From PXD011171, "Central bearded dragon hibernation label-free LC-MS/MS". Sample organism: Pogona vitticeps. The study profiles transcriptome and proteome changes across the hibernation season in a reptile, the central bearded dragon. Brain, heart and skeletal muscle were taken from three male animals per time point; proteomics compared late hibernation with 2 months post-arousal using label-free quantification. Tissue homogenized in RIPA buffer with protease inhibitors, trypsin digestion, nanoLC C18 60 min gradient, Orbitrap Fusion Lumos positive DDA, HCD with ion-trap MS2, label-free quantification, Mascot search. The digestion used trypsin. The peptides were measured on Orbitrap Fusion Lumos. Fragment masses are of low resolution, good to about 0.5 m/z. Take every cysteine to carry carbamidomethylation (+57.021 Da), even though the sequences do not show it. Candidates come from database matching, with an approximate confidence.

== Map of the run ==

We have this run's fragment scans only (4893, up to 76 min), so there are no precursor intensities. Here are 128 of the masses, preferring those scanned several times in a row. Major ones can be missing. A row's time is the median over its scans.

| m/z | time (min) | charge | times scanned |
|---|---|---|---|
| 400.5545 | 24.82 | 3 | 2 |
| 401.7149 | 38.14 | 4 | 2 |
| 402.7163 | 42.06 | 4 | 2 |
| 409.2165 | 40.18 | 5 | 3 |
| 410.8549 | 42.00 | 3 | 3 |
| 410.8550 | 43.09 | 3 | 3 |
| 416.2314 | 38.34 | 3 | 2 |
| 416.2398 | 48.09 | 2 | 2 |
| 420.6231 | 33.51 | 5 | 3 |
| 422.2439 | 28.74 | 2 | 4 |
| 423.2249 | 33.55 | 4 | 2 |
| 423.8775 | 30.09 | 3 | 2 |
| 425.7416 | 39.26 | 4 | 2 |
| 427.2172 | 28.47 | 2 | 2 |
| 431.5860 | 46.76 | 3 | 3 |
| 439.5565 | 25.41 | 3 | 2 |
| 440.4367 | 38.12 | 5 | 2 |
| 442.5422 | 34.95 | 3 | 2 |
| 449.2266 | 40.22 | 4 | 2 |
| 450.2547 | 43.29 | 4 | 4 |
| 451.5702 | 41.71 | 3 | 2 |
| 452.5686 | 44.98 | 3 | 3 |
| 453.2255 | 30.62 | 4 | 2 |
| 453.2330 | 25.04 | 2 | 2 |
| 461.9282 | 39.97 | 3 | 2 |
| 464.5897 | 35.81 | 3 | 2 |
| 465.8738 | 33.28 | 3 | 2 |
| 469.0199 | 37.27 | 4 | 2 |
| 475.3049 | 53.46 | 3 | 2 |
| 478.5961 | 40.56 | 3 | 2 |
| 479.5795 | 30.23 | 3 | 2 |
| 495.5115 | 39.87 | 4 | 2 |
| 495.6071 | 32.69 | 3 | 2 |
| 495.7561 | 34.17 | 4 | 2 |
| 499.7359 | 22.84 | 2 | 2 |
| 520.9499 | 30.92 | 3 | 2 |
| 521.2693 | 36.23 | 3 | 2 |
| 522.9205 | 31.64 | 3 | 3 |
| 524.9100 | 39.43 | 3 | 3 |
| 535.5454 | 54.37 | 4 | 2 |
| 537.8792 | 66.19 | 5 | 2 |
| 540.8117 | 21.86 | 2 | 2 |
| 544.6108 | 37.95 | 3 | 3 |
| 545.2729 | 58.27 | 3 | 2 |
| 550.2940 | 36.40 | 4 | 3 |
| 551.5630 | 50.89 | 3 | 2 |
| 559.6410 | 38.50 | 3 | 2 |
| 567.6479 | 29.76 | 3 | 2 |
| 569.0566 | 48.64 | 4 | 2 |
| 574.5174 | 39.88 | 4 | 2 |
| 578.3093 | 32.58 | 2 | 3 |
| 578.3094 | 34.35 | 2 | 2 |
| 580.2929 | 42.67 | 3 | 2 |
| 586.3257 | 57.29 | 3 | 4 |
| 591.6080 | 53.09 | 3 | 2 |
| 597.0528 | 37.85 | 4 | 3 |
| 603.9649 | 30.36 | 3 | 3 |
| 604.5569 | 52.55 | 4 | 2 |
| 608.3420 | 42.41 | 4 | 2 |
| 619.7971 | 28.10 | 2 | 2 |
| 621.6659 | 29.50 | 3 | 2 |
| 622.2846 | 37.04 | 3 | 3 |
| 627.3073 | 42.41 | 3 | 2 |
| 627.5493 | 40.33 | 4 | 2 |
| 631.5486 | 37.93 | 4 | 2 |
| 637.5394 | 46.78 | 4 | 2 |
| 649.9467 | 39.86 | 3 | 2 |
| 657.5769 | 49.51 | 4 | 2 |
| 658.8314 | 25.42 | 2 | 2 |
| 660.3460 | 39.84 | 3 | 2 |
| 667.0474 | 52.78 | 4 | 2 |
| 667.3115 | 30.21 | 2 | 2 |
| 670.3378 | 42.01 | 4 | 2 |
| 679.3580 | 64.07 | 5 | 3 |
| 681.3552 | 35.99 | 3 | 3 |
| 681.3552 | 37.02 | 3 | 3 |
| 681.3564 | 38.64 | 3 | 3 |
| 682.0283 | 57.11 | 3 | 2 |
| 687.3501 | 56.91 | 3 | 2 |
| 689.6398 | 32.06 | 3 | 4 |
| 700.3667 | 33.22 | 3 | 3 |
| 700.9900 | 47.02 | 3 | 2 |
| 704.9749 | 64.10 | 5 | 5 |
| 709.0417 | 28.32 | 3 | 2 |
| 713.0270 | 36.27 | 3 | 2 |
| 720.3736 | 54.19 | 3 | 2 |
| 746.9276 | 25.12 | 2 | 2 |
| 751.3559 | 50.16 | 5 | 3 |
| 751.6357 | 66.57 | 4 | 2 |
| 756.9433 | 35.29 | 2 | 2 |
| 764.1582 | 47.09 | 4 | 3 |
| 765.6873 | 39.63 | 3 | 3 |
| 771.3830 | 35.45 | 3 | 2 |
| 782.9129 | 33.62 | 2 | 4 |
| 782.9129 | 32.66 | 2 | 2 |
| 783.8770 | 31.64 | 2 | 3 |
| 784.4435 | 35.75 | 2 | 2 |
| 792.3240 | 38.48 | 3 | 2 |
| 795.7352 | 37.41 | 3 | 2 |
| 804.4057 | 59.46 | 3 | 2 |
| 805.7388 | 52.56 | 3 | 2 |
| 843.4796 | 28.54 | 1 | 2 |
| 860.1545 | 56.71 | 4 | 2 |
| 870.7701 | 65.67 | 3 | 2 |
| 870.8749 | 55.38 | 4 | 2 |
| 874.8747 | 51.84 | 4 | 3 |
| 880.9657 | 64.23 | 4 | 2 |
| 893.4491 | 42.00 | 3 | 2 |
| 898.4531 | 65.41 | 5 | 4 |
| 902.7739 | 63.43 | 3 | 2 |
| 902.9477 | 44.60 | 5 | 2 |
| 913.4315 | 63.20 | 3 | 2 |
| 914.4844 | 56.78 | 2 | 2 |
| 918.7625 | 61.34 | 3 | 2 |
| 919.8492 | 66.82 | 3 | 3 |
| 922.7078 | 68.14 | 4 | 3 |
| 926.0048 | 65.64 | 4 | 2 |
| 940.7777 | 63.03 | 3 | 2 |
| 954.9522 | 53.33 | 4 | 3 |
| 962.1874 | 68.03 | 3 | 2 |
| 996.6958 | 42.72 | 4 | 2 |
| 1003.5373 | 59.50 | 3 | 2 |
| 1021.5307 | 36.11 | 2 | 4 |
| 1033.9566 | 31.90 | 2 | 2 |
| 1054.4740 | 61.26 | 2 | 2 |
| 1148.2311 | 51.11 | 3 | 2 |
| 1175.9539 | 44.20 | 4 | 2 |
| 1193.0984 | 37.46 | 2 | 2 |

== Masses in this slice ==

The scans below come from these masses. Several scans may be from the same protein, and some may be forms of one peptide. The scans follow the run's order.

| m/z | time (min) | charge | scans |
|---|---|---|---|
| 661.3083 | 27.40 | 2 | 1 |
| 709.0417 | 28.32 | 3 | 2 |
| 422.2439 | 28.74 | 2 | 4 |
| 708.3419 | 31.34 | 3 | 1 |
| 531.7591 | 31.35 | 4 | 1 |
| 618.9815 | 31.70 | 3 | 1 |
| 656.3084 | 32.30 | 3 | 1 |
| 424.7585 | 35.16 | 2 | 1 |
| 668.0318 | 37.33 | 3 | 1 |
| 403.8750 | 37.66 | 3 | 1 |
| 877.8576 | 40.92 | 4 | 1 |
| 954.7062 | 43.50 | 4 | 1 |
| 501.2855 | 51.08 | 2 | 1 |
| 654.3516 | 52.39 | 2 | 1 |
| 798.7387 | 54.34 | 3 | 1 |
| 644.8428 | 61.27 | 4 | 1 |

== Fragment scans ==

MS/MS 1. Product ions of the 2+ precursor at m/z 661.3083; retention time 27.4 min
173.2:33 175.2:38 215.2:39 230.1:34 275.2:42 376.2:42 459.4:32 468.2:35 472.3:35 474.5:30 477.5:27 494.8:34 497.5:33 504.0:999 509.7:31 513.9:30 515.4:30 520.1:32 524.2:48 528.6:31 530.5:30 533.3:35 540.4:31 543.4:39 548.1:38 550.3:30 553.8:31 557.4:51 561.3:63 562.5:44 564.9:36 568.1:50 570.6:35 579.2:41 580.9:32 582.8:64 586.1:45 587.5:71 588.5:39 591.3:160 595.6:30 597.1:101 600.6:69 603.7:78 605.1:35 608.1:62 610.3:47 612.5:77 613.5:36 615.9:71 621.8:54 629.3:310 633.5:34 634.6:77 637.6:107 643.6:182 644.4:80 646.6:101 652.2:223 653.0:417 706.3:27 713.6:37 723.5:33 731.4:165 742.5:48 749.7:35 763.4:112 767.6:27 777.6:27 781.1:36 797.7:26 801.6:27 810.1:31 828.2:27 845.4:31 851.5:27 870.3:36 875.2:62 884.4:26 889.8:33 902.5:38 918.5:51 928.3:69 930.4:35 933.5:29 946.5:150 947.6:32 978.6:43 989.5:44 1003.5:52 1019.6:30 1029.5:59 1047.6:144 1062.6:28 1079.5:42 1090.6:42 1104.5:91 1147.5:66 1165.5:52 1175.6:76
Suggested sequence: SLDSRGDNTGSGR, probability 99%
Peak labels: 175.2 y1, 376.2 y4, 591.3 y6, 706.3 y7, 763.4 y8, 504.0 y10²⁺, 731.4 b7, 845.4 b8, 946.5 b9, 1003.5 b10, 1090.6 b11, 1147.5 b12, 215.2 y2-NH3, 989.5 y10-NH3, 1104.5 y11-NH3, 173.2 a2, 652.2 precursor-H2O²⁺, 947.6 b9 iso1

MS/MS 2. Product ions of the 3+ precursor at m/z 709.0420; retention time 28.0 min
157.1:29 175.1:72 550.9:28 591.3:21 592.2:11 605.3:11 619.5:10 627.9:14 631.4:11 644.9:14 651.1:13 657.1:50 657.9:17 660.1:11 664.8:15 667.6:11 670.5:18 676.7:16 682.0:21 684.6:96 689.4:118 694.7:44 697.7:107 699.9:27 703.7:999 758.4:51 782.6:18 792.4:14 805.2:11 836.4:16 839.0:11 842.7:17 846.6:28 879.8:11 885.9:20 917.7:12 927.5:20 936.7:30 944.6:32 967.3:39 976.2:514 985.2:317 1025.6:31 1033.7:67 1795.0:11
Suggested sequence: none found

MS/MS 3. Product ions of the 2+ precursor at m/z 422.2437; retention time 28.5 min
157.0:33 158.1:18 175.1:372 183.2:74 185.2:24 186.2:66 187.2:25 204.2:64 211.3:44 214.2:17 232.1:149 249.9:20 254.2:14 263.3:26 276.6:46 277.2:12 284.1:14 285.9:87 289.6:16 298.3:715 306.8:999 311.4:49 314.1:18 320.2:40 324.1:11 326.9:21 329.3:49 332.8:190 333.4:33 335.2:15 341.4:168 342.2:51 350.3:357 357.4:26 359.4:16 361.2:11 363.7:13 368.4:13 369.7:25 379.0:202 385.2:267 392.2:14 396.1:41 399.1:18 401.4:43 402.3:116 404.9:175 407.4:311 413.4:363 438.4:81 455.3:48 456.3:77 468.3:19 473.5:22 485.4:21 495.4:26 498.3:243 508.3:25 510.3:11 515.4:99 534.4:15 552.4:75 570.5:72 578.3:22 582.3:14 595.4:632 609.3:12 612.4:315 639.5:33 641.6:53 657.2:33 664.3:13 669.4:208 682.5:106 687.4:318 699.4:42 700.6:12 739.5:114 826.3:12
Suggested sequence: RGDLLGGR, probability 90%; or SGSPIARR, probability 5%
The evidence is split between these peptides.
Peak labels (top candidate): 175.1 y1, 232.1 y2, 402.3 y4, 515.4 y5, 687.4 y7, 329.3 b3, 612.4 b6, 669.4 b7, 385.2 y4-NH3, 498.3 y5-NH3, 186.2 a2, 306.8 b6²⁺ or y6-H2O²⁺, 413.4 precursor-H2O²⁺

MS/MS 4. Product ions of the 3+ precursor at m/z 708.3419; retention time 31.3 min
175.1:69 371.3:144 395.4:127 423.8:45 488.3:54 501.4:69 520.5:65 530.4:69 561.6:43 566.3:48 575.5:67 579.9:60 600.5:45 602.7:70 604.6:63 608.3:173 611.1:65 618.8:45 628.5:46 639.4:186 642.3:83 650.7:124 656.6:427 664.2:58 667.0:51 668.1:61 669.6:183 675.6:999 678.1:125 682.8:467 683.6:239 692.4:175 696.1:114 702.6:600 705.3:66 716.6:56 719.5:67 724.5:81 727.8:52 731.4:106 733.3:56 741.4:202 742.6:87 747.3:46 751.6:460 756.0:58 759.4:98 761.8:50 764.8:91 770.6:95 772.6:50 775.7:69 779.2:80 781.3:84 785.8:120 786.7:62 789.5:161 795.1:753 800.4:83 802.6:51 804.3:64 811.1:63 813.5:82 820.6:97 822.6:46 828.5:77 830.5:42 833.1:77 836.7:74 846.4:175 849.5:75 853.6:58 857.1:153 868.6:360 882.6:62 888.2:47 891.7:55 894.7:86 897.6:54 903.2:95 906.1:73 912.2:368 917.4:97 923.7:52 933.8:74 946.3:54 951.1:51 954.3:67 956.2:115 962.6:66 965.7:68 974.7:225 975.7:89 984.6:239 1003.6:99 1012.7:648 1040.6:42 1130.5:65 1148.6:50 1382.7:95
Suggested sequence: VGGSSFSHSGASSPHPAAGNRR, probability 99%
Peak labels: 175.1 y1, 741.4 y7, 611.1 y12²⁺, 639.4 y13²⁺, 682.8 y14²⁺, 751.6 y15²⁺, 795.1 y16²⁺, 868.6 y17²⁺, 912.2 y18²⁺, 656.6 y20³⁺, 1012.7 y21²⁺, 675.6 y21³⁺, 759.4 b8, 846.4 b9, 1148.6 b13, 1382.7 b15, 724.5 y7-NH3, 1003.6 y21-H2O²⁺, 828.5 b9-H2O, 371.3 y7²⁺ or b8-H2O²⁺, 731.4 b16-H2O²⁺ or a8, 903.2 y18-H2O²⁺ or b10, 702.6 precursor-H2O³⁺, 742.6 y7 iso1

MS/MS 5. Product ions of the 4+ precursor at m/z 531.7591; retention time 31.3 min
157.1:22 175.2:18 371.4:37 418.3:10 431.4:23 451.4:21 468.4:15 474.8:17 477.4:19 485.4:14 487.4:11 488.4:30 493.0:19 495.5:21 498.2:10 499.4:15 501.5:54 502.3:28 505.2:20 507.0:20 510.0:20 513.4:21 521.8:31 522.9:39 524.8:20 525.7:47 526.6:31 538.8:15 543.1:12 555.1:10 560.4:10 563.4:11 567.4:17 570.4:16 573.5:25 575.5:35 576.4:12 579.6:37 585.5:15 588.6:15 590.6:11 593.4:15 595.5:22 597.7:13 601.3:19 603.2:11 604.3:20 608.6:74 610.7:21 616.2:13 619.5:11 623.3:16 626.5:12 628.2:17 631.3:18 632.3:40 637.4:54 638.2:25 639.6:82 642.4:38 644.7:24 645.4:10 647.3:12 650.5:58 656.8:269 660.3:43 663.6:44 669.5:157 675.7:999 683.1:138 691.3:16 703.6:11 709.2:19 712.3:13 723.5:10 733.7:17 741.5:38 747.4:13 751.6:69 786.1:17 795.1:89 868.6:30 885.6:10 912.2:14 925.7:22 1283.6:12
Suggested sequence: VGGSSFSHSGASSPHPAAGNRR with an M+1 precursor, probability 99%
Peak labels: 741.5 y7, 575.5 y11²⁺, 639.6 y13²⁺, 751.6 y15²⁺, 795.1 y16²⁺, 868.6 y17²⁺, 656.8 y20³⁺, 675.7 y21³⁺, 669.5 y21-H2O³⁺, 604.3 b7-H2O, 683.1 y14²⁺ or b15-H2O²⁺

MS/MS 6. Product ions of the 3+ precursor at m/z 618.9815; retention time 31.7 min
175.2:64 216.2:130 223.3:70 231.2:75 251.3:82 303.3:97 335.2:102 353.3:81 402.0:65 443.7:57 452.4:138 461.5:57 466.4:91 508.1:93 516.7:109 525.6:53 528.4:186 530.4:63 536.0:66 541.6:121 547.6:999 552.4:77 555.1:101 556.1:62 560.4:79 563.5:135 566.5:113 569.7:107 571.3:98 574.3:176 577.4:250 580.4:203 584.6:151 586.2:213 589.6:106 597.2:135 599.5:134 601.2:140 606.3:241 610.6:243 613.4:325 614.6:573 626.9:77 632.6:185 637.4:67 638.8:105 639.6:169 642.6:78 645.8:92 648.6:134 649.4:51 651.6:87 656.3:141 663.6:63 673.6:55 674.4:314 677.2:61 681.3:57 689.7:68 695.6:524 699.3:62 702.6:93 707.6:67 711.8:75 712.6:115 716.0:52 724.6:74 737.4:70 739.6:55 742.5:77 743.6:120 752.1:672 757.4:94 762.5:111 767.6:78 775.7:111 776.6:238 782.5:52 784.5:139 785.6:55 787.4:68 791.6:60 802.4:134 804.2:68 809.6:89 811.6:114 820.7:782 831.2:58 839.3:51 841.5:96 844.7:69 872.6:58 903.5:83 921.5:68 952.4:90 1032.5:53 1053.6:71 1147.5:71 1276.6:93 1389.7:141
Suggested sequence: SKHIIEDETKQNEQR, probability 99%
Peak labels: 175.2 y1, 303.3 y2, 674.4 y5, 802.4 y6, 903.5 y7, 452.4 y7²⁺, 1032.5 y8, 516.7 y8²⁺, 1147.5 y9, 574.3 y9²⁺, 1276.6 y10, 638.8 y10²⁺, 1389.7 y11, 695.6 y11²⁺, 752.1 y12²⁺, 820.7 y13²⁺, 547.6 y13³⁺, 216.2 b2, 353.3 b3, 466.4 b4, 952.4 b8, 1053.6 b9, 712.6 b12²⁺, 528.4 y4-H2O, 656.3 y5-H2O, 784.5 y6-H2O, 811.6 y13-H2O²⁺, 335.2 b3-H2O, 613.4 precursor-H2O³⁺, 785.6 y6-H2O iso1

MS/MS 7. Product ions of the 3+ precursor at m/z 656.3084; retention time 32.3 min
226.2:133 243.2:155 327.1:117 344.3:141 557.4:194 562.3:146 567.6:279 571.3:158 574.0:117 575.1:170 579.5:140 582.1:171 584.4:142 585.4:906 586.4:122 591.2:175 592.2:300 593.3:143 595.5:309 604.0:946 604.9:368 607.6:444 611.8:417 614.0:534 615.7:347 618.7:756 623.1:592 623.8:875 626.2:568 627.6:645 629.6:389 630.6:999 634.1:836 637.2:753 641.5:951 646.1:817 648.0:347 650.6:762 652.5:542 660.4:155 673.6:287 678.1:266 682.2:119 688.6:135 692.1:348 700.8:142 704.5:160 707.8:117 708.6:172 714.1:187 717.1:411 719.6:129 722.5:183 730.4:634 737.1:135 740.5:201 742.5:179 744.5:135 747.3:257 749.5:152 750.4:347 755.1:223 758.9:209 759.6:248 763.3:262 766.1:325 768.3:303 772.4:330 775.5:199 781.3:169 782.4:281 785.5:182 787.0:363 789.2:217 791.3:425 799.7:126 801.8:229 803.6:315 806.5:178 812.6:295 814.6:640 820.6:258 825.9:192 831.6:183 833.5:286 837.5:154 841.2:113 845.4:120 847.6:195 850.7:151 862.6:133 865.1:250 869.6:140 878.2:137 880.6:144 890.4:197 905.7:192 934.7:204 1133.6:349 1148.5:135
Compared with scan 4, the neutral mass is about 156.10 Da lighter. Shared peaks include that scan's b13. Moved by the same mass, divided by the ion's charge: scan 4's y7 to 585.4 (y6 here), y15²⁺ to 673.6 (y14²⁺ here), y16²⁺ to 717.1 (y15²⁺ here), y21²⁺ to 934.7 (y20²⁺ here).
Suggested sequence: VGGSSFSHSGASSPHPAAGNR, probability 99%
Peak labels: 585.4 y6, 722.5 y7, 673.6 y14²⁺, 717.1 y15²⁺, 934.7 y20²⁺, 1148.5 b13, 575.1 b13²⁺, 692.1 b15²⁺, 740.5 b16²⁺, 650.6 precursor-H2O³⁺, 586.4 y6 iso1

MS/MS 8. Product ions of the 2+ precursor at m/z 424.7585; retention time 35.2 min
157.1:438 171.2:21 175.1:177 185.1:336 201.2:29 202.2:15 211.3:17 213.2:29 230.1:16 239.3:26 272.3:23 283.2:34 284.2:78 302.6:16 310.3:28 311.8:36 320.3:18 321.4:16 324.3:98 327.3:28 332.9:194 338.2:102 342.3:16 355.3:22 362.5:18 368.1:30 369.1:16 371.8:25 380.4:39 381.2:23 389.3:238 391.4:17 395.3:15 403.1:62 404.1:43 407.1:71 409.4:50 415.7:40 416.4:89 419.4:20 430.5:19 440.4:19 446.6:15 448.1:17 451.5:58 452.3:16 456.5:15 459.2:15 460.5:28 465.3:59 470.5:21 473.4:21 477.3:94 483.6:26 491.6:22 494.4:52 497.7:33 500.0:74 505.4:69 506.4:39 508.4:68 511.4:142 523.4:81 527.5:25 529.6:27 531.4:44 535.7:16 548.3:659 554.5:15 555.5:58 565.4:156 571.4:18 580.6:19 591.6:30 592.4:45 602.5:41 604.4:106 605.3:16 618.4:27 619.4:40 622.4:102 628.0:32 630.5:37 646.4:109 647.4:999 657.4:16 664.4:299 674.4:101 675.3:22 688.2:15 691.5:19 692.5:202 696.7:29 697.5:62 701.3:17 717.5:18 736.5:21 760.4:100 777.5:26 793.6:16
Suggested sequence: ALVARYR, probability 99%
Peak labels: 175.1 y1, 338.2 y2, 565.4 y4, 664.4 y5, 332.9 y5²⁺, 777.5 y6, 389.3 y6²⁺, 185.1 b2, 284.2 b3, 355.3 b4, 511.4 b5, 674.4 b6, 477.3 y3-NH3, 548.3 y4-NH3, 647.4 y5-NH3, 760.4 y6-NH3, 327.3 a4, 157.1 a2 or y1-H2O, 646.4 a6 or y5-H2O, 675.3 b6 iso1

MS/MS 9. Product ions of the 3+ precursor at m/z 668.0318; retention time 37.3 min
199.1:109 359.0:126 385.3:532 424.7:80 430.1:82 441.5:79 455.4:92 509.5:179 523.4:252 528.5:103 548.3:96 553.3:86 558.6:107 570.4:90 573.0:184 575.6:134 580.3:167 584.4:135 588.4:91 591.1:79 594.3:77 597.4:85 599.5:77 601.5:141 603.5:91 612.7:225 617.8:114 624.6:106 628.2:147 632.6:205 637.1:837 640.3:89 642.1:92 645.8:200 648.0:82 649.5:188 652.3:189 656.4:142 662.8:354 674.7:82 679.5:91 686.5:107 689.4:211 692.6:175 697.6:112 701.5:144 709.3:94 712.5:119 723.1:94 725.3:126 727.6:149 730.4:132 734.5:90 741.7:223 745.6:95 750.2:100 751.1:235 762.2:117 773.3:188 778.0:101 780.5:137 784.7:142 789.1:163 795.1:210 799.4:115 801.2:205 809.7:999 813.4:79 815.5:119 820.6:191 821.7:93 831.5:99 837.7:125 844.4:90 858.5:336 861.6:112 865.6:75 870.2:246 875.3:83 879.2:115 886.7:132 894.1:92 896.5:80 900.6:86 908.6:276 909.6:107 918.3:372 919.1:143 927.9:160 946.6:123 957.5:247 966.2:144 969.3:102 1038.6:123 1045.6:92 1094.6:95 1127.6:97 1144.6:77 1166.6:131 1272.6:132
Suggested sequence: VREPAVQQHVKETDPIR, probability 99%
Peak labels: 385.3 y3, 730.4 y6, 858.5 y7, 957.5 y8, 1094.6 y9, 548.3 y9²⁺, 553.3 b5, 780.5 b7, 908.6 b8, 1045.6 b9, 523.4 b9²⁺, 1144.6 b10, 573.0 b10²⁺, 637.1 b11²⁺, 701.5 b12²⁺, 809.7 y14²⁺ or b14²⁺, 909.6 b8 iso1

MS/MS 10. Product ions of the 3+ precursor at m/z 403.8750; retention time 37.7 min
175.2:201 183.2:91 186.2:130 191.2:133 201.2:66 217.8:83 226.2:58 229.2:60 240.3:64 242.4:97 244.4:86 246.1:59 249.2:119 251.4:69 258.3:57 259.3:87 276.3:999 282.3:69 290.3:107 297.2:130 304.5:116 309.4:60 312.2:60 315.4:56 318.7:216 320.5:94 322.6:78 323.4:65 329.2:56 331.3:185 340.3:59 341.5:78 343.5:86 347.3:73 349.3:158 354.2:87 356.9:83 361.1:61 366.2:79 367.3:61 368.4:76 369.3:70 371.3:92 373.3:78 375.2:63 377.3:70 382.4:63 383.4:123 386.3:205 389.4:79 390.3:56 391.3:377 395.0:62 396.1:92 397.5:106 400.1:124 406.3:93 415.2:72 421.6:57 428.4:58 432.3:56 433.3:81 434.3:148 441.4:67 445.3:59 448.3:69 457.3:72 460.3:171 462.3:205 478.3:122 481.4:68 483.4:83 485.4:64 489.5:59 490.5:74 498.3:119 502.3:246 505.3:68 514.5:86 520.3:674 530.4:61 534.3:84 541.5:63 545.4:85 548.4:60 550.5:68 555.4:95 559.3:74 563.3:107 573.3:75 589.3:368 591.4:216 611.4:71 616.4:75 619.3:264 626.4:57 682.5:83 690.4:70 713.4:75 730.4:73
Suggested sequence: GKYIEVEDTR, probability 99%
Peak labels: 175.2 y1, 276.3 y2, 391.3 y3, 520.3 y4, 619.3 y5, 186.2 b2, 349.3 b3, 462.3 b4, 591.4 b5, 690.4 b6, 258.3 y2-H2O, 373.3 y3-H2O, 502.3 y4-H2O, 445.3 b4-NH3, 434.3 a4

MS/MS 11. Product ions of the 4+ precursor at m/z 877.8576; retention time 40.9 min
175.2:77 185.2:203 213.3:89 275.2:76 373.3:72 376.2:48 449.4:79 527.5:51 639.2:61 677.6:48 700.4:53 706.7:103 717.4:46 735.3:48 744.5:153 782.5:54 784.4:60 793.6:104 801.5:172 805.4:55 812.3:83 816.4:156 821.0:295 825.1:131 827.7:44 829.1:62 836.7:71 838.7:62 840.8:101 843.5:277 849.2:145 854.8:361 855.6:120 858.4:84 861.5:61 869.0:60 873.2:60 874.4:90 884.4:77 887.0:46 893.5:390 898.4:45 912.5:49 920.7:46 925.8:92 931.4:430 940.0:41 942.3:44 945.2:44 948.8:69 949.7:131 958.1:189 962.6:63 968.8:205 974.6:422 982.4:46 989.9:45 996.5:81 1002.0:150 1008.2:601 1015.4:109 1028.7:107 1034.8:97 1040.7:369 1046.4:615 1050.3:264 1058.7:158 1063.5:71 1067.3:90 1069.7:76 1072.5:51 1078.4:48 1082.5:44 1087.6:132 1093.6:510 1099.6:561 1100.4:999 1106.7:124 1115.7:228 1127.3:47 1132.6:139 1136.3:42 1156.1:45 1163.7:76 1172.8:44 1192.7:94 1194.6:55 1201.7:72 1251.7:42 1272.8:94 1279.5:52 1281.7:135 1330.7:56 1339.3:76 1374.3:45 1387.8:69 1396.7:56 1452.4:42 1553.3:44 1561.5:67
Suggested sequence: LVCNTEDDCGDLSDEAECENERPPPCRDR, probability 99%
Peak labels: 175.2 y1, 527.5 y8²⁺, 793.6 y12²⁺, 893.5 y14²⁺, 958.1 y15²⁺, 1015.4 y16²⁺, 1058.7 y17²⁺, 706.7 y17³⁺, 1115.7 y18²⁺, 1201.7 y20²⁺, 801.5 y20³⁺, 1281.7 y21²⁺, 854.8 y21³⁺, 1339.3 y22²⁺, 1396.7 y23²⁺, 931.4 y23³⁺, 974.6 y24³⁺, 1008.2 y25³⁺, 1046.4 y26³⁺, 1099.6 y27³⁺, 1132.6 y28³⁺, 213.3 b2, 373.3 b3, 717.4 b6, 1279.5 b11, 962.6 b17²⁺, 1192.7 y20-H2O²⁺, 1272.8 y21-H2O²⁺, 185.2 a2

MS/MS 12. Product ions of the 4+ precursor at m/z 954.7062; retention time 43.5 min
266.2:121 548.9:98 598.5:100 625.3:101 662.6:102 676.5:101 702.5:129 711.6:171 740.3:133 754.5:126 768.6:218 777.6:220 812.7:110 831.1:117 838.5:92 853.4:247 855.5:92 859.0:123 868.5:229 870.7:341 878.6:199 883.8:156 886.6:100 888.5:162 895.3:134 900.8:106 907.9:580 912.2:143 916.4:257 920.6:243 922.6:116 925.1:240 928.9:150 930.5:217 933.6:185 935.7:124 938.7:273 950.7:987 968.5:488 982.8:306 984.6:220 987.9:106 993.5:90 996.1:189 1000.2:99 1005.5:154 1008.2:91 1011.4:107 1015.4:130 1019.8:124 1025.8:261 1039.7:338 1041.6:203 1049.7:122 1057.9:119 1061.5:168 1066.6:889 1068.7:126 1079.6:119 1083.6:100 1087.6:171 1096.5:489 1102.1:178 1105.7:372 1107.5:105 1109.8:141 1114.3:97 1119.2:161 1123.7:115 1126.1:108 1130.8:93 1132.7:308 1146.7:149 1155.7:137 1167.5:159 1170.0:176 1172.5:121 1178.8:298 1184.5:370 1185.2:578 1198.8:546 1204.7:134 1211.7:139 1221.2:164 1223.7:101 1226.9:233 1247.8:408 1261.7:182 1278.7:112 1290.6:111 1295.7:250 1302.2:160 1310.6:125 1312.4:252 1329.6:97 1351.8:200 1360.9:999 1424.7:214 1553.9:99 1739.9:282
Suggested sequence: not identified

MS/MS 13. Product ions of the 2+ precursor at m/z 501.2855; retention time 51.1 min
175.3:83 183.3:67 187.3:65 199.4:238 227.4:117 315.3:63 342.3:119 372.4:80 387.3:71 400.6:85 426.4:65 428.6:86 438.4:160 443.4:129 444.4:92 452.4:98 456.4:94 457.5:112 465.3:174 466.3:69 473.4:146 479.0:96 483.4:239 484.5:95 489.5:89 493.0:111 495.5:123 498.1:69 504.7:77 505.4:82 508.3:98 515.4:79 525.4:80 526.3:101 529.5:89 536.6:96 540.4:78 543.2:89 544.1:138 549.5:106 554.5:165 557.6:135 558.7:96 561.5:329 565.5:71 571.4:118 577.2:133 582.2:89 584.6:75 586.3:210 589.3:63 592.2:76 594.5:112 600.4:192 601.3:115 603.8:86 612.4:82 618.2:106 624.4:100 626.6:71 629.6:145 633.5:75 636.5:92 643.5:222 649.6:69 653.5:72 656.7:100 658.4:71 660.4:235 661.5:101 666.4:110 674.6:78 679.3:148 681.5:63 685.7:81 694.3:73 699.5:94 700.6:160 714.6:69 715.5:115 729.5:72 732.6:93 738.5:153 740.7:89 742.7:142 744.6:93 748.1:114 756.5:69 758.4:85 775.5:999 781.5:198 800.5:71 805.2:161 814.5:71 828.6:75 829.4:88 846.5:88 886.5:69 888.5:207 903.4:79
Suggested sequence: IIDVSELGR, probability 95%
Peak labels: 175.3 y1, 561.5 y5, 660.4 y6, 775.5 y7, 888.5 y8, 227.4 b2, 342.3 b3, 661.5 y6 iso1

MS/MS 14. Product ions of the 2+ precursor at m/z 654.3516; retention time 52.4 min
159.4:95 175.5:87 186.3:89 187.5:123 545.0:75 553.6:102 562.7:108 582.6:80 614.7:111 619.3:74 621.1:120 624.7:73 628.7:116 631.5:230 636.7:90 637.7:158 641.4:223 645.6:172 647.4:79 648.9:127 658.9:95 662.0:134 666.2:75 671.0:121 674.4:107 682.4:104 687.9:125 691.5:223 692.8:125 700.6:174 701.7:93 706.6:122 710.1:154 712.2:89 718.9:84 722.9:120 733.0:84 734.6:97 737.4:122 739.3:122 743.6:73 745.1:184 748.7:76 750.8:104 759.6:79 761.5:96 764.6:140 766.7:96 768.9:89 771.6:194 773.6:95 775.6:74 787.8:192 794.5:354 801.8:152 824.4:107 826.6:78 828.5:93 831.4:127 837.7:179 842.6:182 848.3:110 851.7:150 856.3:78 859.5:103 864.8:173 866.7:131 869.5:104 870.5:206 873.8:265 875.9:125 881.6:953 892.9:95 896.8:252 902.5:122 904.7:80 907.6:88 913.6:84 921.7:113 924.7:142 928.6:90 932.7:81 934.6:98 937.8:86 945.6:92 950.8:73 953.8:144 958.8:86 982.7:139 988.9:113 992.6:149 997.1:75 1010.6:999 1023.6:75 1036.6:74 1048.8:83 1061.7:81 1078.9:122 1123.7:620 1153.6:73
Suggested sequence: ALLESYQNLTR, probability 99%
Peak labels: 631.5 y5, 794.5 y6, 881.6 y7, 1010.6 y8, 1123.7 y9, 992.6 y8-H2O, 902.5 b8-NH3, 645.6 precursor-H2O²⁺

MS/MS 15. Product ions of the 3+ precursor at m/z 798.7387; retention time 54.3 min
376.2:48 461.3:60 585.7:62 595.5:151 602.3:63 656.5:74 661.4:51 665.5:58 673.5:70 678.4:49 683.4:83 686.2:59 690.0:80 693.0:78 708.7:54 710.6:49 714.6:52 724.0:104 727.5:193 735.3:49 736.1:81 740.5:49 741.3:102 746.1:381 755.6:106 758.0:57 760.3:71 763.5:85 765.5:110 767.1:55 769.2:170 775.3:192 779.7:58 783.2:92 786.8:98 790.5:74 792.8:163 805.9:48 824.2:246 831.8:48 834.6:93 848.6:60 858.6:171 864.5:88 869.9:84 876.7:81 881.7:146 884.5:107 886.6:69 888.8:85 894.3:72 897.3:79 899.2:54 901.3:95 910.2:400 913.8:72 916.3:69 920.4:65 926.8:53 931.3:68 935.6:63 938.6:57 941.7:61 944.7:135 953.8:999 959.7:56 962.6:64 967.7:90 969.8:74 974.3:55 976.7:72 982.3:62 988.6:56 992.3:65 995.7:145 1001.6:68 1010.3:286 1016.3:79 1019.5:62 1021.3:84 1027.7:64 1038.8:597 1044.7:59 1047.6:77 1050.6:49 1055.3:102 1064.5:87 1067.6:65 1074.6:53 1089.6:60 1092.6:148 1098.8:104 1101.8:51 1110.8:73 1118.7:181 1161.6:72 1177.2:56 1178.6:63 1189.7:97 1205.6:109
Suggested sequence: ASCGLSGDAERTPPHMAALILAR, probability 99%
Peak labels: 656.5 y6, 727.5 y7, 858.6 y8, 995.7 y9, 1092.6 y10, 1189.7 y11, 595.5 y11²⁺, 724.0 y13²⁺, 824.2 y15²⁺, 881.7 y16²⁺, 910.2 y17²⁺, 953.8 y18²⁺, 1010.3 y19²⁺, 1038.8 y20²⁺, 1118.7 y21²⁺, 746.1 y21³⁺, 775.3 y22³⁺, 376.2 b4, 1205.6 b12, 834.6 b16²⁺, 869.9 b17²⁺, 901.3 y17-H2O²⁺, 944.7 y18-H2O²⁺, 792.8 precursor-H2O³⁺

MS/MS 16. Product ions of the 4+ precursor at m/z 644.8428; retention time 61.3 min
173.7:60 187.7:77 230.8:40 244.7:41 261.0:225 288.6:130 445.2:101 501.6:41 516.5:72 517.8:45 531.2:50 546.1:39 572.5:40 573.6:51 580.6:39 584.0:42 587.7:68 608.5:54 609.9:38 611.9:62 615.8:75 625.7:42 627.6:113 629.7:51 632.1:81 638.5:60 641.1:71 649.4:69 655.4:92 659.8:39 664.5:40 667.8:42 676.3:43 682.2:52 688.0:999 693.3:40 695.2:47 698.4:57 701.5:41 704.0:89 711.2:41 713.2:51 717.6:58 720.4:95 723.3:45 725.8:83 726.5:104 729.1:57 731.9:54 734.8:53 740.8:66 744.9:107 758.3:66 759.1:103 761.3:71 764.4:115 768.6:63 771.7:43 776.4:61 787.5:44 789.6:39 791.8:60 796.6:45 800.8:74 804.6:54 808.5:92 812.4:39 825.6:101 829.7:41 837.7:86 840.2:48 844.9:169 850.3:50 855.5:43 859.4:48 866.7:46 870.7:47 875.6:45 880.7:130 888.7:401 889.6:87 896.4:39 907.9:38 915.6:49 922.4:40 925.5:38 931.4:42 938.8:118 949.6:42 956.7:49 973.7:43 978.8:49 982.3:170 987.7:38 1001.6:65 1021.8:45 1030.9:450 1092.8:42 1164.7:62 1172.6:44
Suggested sequence: TWNDPSVQQDIKYLPFKVLER, probability 99%
Peak labels: 445.2 y7²⁺, 1001.6 y8, 1164.7 y9, 938.8 y15²⁺, 982.3 y16²⁺, 655.4 y16³⁺, 1030.9 y17²⁺, 725.8 y18³⁺, 844.9 b14²⁺, 688.0 b17³⁺, 888.7 y7 or y14²⁺

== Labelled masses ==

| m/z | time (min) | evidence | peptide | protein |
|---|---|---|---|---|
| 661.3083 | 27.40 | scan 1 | SLDSRGDNTGSGR | AGAP2 |
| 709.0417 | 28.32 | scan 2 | unknown | - |
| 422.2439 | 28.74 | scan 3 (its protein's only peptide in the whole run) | RGDLLGGR | POMC (rests on one peptide) |
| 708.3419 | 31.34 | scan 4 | VGGSSFSHSGASSPHPAAGNRR | AGAP2 |
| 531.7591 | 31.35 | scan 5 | VGGSSFSHSGASSPHPAAGNRR with an M+1 precursor | AGAP2 |
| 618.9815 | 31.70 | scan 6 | SKHIIEDETKQNEQR | APC |
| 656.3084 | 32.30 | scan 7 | VGGSSFSHSGASSPHPAAGNR | AGAP2 |
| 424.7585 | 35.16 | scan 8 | ALVARYR | Hemoglobin subunit alpha-1-like (A0ABM5F137) (or a close relative) |
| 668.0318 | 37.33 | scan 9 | VREPAVQQHVKETDPIR | HAGH |
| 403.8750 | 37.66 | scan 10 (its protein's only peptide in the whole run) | GKYIEVEDTR | AQP4 (rests on one peptide) |
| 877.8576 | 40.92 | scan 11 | LVCNTEDDCGDLSDEAECENERPPPCRDR | Complement component C9 (A0ABM5FU52) |
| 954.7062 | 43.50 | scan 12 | unknown | - |
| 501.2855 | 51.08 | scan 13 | IIDVSELGR | Complement component C9 (A0ABM5FU52) |
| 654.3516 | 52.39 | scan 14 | ALLESYQNLTR | ABI1 |
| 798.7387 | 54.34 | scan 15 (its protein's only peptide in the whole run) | ASCGLSGDAERTPPHMAALILAR | CMAS (rests on one peptide) |
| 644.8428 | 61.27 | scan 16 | TWNDPSVQQDIKYLPFKVLER | HSPA5 |

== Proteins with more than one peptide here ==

- Scans 1, 4, 5 and 7: 3 peptides of Arf-GAP with GTPase, ANK repeat and PH domain-containing protein 2 isoform X1 (AGAP2, A0A6J0SUV5). These scans cover residues 401-422 and 849-861 of its 1368 residues.
- Scans 11 and 13: 2 peptides of Complement component C9 (C9, A0ABM5FU52). These scans cover residues 134-171 of its 620 residues.